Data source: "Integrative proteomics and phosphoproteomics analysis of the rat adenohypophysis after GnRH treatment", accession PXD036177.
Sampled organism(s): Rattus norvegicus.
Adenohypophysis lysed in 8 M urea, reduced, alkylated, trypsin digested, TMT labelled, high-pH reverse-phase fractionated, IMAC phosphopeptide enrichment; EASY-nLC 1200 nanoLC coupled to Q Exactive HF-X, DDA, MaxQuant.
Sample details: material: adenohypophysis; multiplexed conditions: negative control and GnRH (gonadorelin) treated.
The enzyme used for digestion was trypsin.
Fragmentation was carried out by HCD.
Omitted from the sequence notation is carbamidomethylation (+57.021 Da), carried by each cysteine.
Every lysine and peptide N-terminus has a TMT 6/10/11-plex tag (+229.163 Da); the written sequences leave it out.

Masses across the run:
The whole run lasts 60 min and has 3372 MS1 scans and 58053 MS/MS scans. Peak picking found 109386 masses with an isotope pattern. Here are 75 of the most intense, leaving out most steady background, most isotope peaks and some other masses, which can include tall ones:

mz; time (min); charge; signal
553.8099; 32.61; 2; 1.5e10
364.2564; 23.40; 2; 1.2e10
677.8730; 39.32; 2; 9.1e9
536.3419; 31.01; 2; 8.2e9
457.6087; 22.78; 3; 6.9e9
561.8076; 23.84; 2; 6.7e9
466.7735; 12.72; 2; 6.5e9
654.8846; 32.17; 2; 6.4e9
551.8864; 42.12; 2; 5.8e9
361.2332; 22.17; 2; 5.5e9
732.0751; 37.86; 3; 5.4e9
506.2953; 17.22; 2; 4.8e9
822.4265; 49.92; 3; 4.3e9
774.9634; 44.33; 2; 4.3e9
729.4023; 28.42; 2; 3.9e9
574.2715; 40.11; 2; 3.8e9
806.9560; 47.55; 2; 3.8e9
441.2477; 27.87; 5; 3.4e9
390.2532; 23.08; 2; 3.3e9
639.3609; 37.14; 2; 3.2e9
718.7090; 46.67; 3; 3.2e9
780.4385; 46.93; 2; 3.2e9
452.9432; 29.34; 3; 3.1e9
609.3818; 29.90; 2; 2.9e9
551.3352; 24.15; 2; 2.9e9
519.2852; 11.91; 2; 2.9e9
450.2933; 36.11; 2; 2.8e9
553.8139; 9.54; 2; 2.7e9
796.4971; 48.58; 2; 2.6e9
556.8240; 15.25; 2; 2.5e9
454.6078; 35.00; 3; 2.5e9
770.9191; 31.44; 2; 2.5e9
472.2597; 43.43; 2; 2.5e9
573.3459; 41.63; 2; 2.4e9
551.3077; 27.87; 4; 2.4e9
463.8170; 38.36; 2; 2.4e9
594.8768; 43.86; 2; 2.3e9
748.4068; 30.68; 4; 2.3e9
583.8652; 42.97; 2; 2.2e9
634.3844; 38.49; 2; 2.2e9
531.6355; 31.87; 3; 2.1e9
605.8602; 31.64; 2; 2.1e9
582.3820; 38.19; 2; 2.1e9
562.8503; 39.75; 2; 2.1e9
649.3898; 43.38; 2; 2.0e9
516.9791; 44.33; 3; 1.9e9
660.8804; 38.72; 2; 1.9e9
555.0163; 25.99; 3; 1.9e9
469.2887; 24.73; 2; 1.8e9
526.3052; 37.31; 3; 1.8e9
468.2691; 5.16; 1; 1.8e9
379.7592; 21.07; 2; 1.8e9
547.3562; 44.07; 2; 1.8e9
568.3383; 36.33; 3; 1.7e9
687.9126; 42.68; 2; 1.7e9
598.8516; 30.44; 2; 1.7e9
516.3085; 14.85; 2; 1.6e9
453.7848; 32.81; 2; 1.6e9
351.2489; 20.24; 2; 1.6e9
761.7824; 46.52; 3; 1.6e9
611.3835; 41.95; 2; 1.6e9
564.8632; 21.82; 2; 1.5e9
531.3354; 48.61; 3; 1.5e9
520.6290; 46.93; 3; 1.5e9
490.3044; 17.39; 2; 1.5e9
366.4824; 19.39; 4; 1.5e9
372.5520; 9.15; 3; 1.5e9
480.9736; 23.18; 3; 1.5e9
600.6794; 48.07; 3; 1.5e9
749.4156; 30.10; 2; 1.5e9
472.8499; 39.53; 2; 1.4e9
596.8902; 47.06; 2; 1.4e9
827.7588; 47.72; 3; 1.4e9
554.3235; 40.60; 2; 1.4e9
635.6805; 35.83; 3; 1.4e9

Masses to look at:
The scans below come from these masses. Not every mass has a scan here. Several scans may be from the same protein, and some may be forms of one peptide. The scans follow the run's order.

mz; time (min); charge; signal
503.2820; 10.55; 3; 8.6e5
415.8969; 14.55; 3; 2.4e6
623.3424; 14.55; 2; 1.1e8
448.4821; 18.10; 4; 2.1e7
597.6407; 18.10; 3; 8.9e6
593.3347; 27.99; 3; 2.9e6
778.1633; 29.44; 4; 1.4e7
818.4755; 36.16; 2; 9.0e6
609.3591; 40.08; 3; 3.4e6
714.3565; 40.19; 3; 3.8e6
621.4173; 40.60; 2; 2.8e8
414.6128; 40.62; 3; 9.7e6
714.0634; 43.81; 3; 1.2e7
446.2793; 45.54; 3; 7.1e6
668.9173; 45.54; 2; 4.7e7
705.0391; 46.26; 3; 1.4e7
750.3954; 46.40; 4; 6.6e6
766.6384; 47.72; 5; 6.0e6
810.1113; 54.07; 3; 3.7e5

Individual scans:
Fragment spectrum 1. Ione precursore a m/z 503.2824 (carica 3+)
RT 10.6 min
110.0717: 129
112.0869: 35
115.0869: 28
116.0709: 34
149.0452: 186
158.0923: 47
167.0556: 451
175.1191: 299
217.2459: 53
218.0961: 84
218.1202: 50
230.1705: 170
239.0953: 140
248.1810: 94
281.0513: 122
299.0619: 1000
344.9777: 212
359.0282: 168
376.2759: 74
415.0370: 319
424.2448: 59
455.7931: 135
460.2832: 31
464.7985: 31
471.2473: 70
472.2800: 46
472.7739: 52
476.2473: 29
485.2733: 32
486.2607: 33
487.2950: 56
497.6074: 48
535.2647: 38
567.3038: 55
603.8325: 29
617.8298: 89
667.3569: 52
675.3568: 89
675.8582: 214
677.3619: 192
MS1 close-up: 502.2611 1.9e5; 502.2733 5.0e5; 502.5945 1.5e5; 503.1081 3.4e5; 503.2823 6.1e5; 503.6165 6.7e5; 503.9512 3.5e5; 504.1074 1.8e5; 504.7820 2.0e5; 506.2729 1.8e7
Candidate peptides: {"QKEECTVR": 0.90}
Source protein: Phosphatidylinositol 3,4,5-trisphosphate-dependent Rac exchanger 1 protein (Prex1, A0A8I6GLR6)
Interpreted peaks: 112.09 imm. R-17 | 158.09 y1-17 | 175.12 y1 | 230.17 whole tag | 487.30 b4^2 | 497.61 parent-17^3 | 535.26 y4 | 567.30 b5^2 | 617.83 b6^2 | 667.36 b7^2

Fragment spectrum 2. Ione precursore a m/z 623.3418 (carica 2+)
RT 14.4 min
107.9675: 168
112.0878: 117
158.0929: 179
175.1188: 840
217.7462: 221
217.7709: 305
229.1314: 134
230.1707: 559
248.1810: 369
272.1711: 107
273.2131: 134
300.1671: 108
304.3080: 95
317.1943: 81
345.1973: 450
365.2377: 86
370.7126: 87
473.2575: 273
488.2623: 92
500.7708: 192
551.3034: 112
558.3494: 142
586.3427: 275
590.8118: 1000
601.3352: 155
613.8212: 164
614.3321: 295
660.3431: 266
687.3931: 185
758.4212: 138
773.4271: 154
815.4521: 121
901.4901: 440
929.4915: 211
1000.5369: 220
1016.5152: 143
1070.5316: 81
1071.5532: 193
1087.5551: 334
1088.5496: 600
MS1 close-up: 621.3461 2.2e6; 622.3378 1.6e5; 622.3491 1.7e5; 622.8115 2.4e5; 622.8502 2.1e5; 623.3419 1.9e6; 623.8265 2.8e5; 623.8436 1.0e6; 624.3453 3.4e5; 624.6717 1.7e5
Candidate peptides: {"DQITAGNAAR": 0.99}
Source protein: Bifunctional phosphoribosylaminoimidazole carboxylase/phosphoribosylaminoimidazole succinocarboxamide synthetase (Paics, P51583)
Interpreted peaks: 112.09 imm. R-17 | 158.09 y1-17 | 175.12 y1 | 229.13 y2-17 | 230.17 whole tag | 300.17 y3-17 | 317.19 y3 | 345.20 b1 | 473.26 b2 | 488.26 y5 | 558.35 a3 | 586.34 b3 | 614.33 parent-18^2 | 660.34 y7 | 687.39 b4 | 758.42 b5 | 773.43 y8 | 815.45 b6 | 901.49 y9 | 929.49 b7 | 1000.54 b8 | 1071.55 b9

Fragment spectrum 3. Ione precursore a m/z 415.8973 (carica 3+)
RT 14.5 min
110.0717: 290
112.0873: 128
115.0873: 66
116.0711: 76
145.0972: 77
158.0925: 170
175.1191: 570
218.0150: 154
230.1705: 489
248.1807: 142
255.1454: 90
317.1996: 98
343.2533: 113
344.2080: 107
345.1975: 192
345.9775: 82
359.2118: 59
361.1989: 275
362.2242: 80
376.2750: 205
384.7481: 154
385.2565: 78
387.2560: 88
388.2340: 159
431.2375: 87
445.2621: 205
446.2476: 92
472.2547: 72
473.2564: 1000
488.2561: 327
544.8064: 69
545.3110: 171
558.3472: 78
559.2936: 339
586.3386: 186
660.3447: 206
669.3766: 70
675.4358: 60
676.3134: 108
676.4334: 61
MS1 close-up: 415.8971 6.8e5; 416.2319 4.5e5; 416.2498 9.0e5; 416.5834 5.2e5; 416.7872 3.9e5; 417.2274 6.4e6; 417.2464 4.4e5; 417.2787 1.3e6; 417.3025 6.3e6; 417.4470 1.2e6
Same neutral mass as scan 2, in a different charge state and at about the same time. Shared peaks include scan 2's b1, b2, b3, y1, y5 and y7.
Candidate peptides: {"DQITAGNAAR": 0.99}
Source protein: Bifunctional phosphoribosylaminoimidazole carboxylase/phosphoribosylaminoimidazole succinocarboxamide synthetase (Paics, P51583)
Interpreted peaks: 112.09 imm. R-17 | 158.09 y1-17 | 175.12 y1 | 230.17 whole tag | 317.20 a1 | 345.20 b1 | 431.24 y4 | 445.26 a2 | 473.26 b2 | 488.26 y5 | 558.35 a3 | 559.29 y6 | 586.34 b3 | 660.34 y7 | 669.38 b4-18

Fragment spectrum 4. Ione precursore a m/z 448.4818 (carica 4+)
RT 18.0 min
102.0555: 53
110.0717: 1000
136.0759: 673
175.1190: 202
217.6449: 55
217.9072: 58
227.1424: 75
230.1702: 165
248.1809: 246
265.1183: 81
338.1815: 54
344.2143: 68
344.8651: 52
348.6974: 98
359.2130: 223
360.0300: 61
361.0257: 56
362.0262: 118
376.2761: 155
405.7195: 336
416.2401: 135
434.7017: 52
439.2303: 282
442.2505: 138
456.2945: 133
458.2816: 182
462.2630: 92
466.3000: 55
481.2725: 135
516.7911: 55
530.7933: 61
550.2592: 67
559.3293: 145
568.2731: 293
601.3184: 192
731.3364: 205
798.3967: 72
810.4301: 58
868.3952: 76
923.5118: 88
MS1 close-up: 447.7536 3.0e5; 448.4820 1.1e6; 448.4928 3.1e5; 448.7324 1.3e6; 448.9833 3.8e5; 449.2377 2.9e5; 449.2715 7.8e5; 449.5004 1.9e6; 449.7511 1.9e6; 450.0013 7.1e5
Candidate peptides: {"EVTHNIHYETYR": 0.99}
Source protein: Neuronal-specific septin-3 (Septin3, Q9WU34)
Interpreted peaks: 102.06 imm. E | 110.07 imm. H | 136.08 imm. Y | 175.12 y1 | 230.17 whole tag | 265.12 int TY | 338.18 y2 | 348.70 b4^2 | 359.21 b1 | 405.72 b5^2 | 434.70 y6^2 | 439.23 y3 | 458.28 b2 | 462.26 b6^2 | 530.79 b7^2 | 550.26 y4-18 | 559.33 b3 | 568.27 y4 | 731.34 y5 | 810.43 b5 | 868.40 y6 | 923.51 b6

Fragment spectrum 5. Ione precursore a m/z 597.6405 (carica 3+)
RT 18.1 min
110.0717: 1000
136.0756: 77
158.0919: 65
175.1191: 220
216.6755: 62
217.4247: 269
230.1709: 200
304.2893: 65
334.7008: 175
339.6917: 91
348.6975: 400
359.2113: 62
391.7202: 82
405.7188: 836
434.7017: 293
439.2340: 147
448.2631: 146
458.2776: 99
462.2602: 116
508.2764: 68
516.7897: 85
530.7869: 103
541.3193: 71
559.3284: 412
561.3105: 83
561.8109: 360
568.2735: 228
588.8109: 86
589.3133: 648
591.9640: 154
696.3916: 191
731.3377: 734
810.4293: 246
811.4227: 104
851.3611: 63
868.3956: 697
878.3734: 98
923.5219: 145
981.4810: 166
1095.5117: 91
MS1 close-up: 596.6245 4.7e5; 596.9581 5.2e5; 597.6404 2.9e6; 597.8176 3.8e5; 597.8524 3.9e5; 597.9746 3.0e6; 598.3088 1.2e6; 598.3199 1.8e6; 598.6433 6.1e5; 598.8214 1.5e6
The same neutral mass as scan 4, at another charge and at about the same time. The peaks in common include that scan's b6^2, b7^2, y1, y3, y4, y5, y6 and y6^2.
Candidate peptides: {"EVTHNIHYETYR": 0.99}
Source protein: Neuronal-specific septin-3 (Septin3, Q9WU34)
Interpreted peaks: 110.07 imm. H | 136.08 imm. Y | 158.09 y1-17 | 175.12 y1 | 230.17 whole tag | 339.69 b4-18^2 | 348.70 b4^2 | 359.21 b1 | 405.72 b5^2 | 434.70 y6^2 | 439.23 y3 | 458.28 b2 | 462.26 b6^2 | 530.79 b7^2 | 541.32 b3-18 | 559.33 b3 | 568.27 y4 | 591.96 parent-17^3 | 696.39 b4 | 731.34 y5 | 810.43 b5 | 851.36 y6-17 | 868.40 y6 | 923.52 b6 | 981.48 y7 | 1095.51 y8

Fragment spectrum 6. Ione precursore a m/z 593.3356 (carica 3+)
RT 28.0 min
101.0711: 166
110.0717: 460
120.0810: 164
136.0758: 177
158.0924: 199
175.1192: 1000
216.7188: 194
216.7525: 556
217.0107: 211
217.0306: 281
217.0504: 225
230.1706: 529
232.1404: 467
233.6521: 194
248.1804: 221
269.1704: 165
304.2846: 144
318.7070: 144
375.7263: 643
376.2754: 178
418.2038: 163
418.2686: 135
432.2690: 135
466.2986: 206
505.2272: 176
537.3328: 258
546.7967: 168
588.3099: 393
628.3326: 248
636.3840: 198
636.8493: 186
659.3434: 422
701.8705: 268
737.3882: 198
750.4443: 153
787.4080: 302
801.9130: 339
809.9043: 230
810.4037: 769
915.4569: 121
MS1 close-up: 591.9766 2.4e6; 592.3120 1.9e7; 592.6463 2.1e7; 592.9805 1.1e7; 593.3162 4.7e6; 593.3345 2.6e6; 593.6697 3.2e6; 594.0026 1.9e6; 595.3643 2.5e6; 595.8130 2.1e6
Candidate peptides: {"VHAVNLQQAGLADGR": 0.99}
Source protein: Thrombospondin 3 (Thbs3, A0A0G2JZH3)
Interpreted peaks: 101.07 imm. Q | 110.07 imm. H | 158.09 y1-17 | 175.12 y1 | 230.17 whole tag | 232.14 y2 | 233.65 b2^2 | 269.17 b3^2 | 318.71 b4^2 | 375.73 b5^2 | 418.20 y4 | 432.27 b6^2 | 466.30 b2 | 537.33 b3 | 588.31 y6 | 659.34 y7 | 750.44 b5 | 787.41 y8 | 915.46 y9

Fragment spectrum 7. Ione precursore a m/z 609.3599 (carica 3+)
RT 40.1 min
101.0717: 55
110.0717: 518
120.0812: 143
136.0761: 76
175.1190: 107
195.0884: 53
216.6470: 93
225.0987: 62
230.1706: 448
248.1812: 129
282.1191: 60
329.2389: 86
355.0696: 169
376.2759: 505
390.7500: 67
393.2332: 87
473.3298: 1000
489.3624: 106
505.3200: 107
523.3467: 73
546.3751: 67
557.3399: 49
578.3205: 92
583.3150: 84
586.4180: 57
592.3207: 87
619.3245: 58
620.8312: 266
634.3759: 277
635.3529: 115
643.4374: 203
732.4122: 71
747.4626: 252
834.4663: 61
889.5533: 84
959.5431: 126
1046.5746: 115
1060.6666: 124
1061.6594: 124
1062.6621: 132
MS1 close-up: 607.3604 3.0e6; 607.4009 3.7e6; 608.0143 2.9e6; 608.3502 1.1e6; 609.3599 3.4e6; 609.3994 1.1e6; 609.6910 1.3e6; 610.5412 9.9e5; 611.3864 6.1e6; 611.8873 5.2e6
Candidate peptides: {"YIQIPDSHGIPK": 0.99}
Source protein: Transcription activation suppressor family member 2 (Tasor2, D3ZVI2)
Interpreted peaks: 101.07 imm. Q | 110.07 imm. H | 136.08 imm. Y | 195.09 int HG | 225.10 int SH | 230.17 whole tag | 282.12 int SHG | 376.28 y1 | 390.75 y5^2 | 393.23 b1 | 473.33 y2 | 583.32 b8-18^2 | 586.42 y3 | 592.32 b8^2 | 620.83 b9^2 | 634.38 b3 | 643.44 y4 | 747.46 b4 | 959.54 b6 | 1046.57 b7

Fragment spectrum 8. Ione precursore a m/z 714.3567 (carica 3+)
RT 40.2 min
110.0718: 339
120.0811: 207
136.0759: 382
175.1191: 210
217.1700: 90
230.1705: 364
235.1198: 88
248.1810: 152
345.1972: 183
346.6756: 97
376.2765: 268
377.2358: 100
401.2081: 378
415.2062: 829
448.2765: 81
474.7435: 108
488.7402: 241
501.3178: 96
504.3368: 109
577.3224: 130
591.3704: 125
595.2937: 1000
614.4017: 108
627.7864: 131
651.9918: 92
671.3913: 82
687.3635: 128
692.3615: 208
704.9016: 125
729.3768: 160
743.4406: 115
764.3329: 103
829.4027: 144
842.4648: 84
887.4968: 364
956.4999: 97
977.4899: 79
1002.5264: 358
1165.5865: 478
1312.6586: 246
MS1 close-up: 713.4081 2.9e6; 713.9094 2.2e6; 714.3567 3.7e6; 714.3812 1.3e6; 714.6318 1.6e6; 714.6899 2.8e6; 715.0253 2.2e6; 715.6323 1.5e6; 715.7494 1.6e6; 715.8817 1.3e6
Candidate peptides: {"N[+0.9840]SYPHFYDGSEIVVAGR": 0.99}
Source protein: Inter-alpha-trypsin inhibitor heavy chain H3 (Itih3, Q63416)
Interpreted peaks: 110.07 imm. H | 120.08 imm. F | 136.08 imm. Y | 175.12 y1 | 230.17 whole tag | 235.12 int PH | 345.20 b1 | 415.21 b5^2 | 488.74 b6^2 | 501.32 y5 | 595.29 b3 | 614.40 y6 | 627.79 b8^2 | 743.44 y7 | 764.33 b11^2 | 829.40 b5 | 887.50 y9 | 1002.53 y10 | 1165.59 y11 | 1312.66 y12

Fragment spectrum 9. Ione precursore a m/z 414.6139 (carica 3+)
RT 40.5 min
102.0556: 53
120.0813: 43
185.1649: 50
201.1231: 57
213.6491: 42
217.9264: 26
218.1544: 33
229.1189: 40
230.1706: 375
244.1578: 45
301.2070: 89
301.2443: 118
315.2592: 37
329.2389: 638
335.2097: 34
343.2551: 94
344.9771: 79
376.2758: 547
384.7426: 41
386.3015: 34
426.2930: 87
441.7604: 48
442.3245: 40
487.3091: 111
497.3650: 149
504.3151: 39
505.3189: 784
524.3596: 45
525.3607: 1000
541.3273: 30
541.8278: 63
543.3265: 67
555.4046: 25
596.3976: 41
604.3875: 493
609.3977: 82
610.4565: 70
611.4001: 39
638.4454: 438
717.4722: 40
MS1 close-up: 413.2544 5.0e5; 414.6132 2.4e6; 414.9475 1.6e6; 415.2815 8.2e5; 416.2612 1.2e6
Candidate peptides: {"VPVIVEK": 0.99}
Source protein: Gamma-aminobutyric acid receptor-associated protein-like 2 (Gabarapl2, P60522) (or a close relative)
Interpreted peaks: 102.06 imm. E | 201.12 int VE-28 | 229.12 int VE | 230.17 whole tag | 244.16 y2-18^2 | 301.24 a1 | 329.24 b1 | 376.28 y1 | 426.29 b2 | 487.31 y2-18 | 497.37 a3 | 505.32 y2 | 525.36 b3 | 604.39 y3 | 638.45 b4 | 717.47 y4

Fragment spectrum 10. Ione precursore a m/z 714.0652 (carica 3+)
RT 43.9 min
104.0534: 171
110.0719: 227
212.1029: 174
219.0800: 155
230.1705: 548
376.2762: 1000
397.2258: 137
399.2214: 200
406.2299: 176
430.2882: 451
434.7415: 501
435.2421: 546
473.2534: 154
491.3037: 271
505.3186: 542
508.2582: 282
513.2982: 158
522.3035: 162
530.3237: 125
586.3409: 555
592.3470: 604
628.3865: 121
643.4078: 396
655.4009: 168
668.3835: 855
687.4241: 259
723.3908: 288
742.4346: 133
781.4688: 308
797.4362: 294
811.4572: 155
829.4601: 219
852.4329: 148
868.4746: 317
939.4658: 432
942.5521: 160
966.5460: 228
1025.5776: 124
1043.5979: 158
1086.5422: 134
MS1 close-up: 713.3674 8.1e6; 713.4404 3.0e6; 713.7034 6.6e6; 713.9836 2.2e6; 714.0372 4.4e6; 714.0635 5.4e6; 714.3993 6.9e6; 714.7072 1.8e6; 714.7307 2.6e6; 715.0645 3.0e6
Candidate peptides: {"TVPQSSLTMGQLYEK": 0.99}
Source protein: Gamma-aminobutyric acid receptor-associated protein-like 2 (Gabarapl2, P60522)
Interpreted peaks: 104.05 imm. M | 230.17 whole tag | 376.28 y1 | 430.29 b2 | 505.32 y2 | 655.40 b4 | 668.38 y3 | 742.43 b5 | 781.47 y4 | 811.46 b6-18 | 829.46 b6 | 942.55 b7 | 966.55 y6 | 1025.58 b8-18 | 1043.60 b8

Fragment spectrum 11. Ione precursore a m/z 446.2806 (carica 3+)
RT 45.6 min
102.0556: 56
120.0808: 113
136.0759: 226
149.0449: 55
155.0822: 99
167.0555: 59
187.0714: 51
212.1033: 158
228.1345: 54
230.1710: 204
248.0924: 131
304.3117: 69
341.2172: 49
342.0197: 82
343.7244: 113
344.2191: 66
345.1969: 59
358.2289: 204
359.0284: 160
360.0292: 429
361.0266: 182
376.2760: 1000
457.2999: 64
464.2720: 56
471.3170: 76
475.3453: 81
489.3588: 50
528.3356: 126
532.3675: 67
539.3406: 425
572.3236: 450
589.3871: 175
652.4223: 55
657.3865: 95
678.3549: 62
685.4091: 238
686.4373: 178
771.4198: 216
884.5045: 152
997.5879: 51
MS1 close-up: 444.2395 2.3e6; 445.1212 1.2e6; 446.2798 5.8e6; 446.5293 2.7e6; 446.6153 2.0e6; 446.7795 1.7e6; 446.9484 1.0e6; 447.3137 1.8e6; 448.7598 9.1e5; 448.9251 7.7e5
Candidate peptides: {"NLDLLYK": 0.99}
Source protein: Cytoplasmic dynein 1 light intermediate chain 2 (Dync1li2, Q62698)
Interpreted peaks: 136.08 imm. Y | 230.17 whole tag | 344.22 b1 | 376.28 y1 | 457.30 b2 | 539.34 y2 | 572.32 b3 | 652.42 y3 | 685.41 b4

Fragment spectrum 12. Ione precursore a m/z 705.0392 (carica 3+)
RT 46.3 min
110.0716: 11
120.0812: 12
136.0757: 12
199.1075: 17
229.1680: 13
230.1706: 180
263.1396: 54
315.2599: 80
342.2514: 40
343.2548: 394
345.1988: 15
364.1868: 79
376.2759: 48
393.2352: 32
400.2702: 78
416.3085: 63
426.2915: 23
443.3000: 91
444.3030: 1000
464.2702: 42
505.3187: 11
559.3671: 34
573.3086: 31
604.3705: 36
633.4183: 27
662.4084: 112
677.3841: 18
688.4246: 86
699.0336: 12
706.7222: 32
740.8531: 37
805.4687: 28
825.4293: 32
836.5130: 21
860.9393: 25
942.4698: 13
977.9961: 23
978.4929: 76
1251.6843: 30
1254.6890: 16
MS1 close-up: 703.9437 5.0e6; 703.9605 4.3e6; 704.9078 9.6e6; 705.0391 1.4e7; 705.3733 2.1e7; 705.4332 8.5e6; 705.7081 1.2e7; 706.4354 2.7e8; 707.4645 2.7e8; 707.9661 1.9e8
Candidate peptides: {"YAPSGFYIASGDISGK with a sodium ion in place of a proton (+21.982 Da); the site is not settled": 0.40, "anything else": 0.60}
Source protein: WD repeat-containing protein 1 (Wdr1, Q5RKI0), if the peptide is right
Interpreted peaks: 120.08 imm. F | 136.08 imm. Y | 230.17 whole tag | 376.28 y1 | 393.24 b1 | 464.27 b2 | 633.42 y4 | 699.03 parent-18^3 | 825.43 y14^2 | 860.94 y15^2

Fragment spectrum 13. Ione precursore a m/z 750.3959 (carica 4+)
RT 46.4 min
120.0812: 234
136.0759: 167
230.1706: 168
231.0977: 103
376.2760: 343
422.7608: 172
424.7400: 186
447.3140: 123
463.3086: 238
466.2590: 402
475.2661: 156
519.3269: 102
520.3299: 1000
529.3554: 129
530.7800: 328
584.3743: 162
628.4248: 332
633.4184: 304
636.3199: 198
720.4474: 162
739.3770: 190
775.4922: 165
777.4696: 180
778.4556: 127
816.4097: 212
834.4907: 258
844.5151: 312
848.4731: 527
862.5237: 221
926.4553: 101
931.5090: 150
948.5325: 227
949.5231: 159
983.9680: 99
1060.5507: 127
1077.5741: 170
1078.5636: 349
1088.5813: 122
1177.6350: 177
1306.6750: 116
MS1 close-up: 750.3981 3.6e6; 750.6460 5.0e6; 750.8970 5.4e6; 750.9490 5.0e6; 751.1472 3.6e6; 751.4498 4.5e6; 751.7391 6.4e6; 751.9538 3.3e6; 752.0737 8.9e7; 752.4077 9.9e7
Candidate peptides: {"VVTVFSVADGYSENNVFYGHHAK": 0.99}
Source protein: WD repeat-containing protein 1 (Wdr1, Q5RKI0)
Interpreted peaks: 120.08 imm. F | 136.08 imm. Y | 230.17 whole tag | 376.28 y1 | 447.31 y2 | 529.36 b3 | 584.37 y3 | 628.42 b4 | 775.49 b5 | 778.46 y5 | 816.41 y12^2 | 844.52 b6-18 | 862.52 b6 | 926.46 y14^2 | 983.97 y15^2 | 1088.58 y7

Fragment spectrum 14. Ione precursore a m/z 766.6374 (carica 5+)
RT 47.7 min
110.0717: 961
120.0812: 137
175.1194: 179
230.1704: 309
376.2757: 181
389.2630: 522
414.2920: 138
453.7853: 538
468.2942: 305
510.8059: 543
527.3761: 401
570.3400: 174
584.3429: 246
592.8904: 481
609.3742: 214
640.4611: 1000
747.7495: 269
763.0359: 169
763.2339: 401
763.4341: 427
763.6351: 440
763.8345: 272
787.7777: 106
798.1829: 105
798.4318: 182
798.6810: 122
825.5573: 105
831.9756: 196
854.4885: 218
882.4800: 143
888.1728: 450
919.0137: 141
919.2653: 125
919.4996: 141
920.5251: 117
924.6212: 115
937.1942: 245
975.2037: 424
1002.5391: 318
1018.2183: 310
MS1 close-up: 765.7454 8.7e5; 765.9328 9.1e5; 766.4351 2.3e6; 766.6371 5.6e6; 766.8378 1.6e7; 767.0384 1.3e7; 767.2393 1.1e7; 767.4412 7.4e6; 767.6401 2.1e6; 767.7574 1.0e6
Candidate peptides: {"IAILHENFTTVKPEDAYEDFIVKPPVR": 0.99}
Source protein: Cytoplasmic dynein 1 light intermediate chain 2 (Dync1li2, Q62698)
Interpreted peaks: 110.07 imm. H | 120.08 imm. F | 175.12 y1 | 230.17 whole tag | 389.26 b5^2 | 414.29 b2 | 453.79 b6^2 | 468.29 y4 | 510.81 b7^2 | 527.38 b3 | 584.34 b8^2 | 592.89 y8^2 | 609.37 b12^3 | 640.46 b4 | 763.04 parent-18^5 | 763.23 parent-17^5 | 763.43 parent-17^5 isotope | 763.64 parent-17^5 2nd isotope | 763.83 parent-17^5 3rd isotope | 787.78 y16^3 | 825.56 y5 | 831.98 y12^2 | 854.49 y18^3 | 882.48 b19^3 | 888.17 y19^3 | 924.62 y6 | 937.19 y20^3 | 975.20 y21^3 | 1002.54 y15^2 | 1018.22 y22^3

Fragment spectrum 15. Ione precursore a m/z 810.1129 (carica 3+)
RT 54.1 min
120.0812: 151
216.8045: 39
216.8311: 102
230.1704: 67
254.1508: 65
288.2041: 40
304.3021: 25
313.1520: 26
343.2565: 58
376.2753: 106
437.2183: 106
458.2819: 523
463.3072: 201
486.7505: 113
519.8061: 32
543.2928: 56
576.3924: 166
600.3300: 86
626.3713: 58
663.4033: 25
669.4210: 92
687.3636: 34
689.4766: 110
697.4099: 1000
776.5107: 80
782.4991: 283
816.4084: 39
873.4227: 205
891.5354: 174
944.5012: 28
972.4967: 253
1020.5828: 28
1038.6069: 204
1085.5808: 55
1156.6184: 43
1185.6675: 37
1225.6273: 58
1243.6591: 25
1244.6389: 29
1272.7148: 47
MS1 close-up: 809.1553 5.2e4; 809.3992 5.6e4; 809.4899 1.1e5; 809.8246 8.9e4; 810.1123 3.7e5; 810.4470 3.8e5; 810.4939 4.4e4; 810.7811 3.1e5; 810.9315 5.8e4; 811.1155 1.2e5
Candidate peptides: {"NNAASEGVLASFFN[+0.9840]SLLSK": 0.99}
Source protein: Cytoplasmic dynein 1 light intermediate chain 2 (Dync1li2, Q62698)
Interpreted peaks: 120.08 imm. F | 230.17 whole tag | 376.28 y1 | 463.31 y2 | 519.81 y7^2 | 576.39 y3 | 600.33 b4 | 687.36 b5 | 689.48 y4 | 776.51 y5 | 816.41 b6 | 873.42 b7 | 891.54 y6 | 944.50 a8 | 972.50 b8 | 1020.58 y7-18 | 1038.61 y7 | 1085.58 b9 | 1156.62 b10 | 1185.67 y8 | 1225.63 b11-18 | 1243.66 b11 | 1272.71 y9

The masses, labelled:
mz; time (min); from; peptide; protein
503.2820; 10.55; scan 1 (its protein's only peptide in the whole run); QKEECTVR; Prex1 (rests on one peptide)
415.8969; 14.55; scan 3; DQITAGNAAR; Paics
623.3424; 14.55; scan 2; DQITAGNAAR; Paics
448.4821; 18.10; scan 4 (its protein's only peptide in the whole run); EVTHNIHYETYR; Septin3 (rests on one peptide)
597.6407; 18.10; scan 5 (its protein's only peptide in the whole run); EVTHNIHYETYR; Septin3 (rests on one peptide)
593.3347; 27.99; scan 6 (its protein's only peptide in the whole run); VHAVNLQQAGLADGR; Thbs3 (rests on one peptide)
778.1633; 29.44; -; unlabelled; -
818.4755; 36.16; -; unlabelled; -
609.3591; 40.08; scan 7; YIQIPDSHGIPK; Tasor2
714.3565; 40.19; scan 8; N[+0.9840]SYPHFYDGSEIVVAGR; Itih3
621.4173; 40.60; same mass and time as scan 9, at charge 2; VPVIVEK; Gabarapl2 (or a close relative)
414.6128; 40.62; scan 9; VPVIVEK; Gabarapl2 (or a close relative)
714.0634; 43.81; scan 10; TVPQSSLTMGQLYEK; Gabarapl2
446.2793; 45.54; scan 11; NLDLLYK; Dync1li2
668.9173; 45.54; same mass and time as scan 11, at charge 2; NLDLLYK; Dync1li2
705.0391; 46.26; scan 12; YAPSGFYIASGDISGK, carrying a sodium ion in place of a proton (+21.982 Da) at an undetermined site (only a guess); Wdr1, if the peptide is right
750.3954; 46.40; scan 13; VVTVFSVADGYSENNVFYGHHAK; Wdr1
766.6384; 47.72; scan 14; IAILHENFTTVKPEDAYEDFIVKPPVR; Dync1li2
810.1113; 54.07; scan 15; NNAASEGVLASFFN[+0.9840]SLLSK; Dync1li2

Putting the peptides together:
- Scans 9 and 10: 2 peptides of Gamma-aminobutyric acid receptor-associated protein-like 2 (Gabarapl2, P60522). These scans cover residues 29-35 and 83-97 of its 117 residues. 1 of the peptides could also come from a close relative.
- Scans 11, 14 and 15: 3 peptides of Cytoplasmic dynein 1 light intermediate chain 2 (Dync1li2, Q62698). These scans cover residues 279-285, 320-346 and 407-425 of its 497 residues.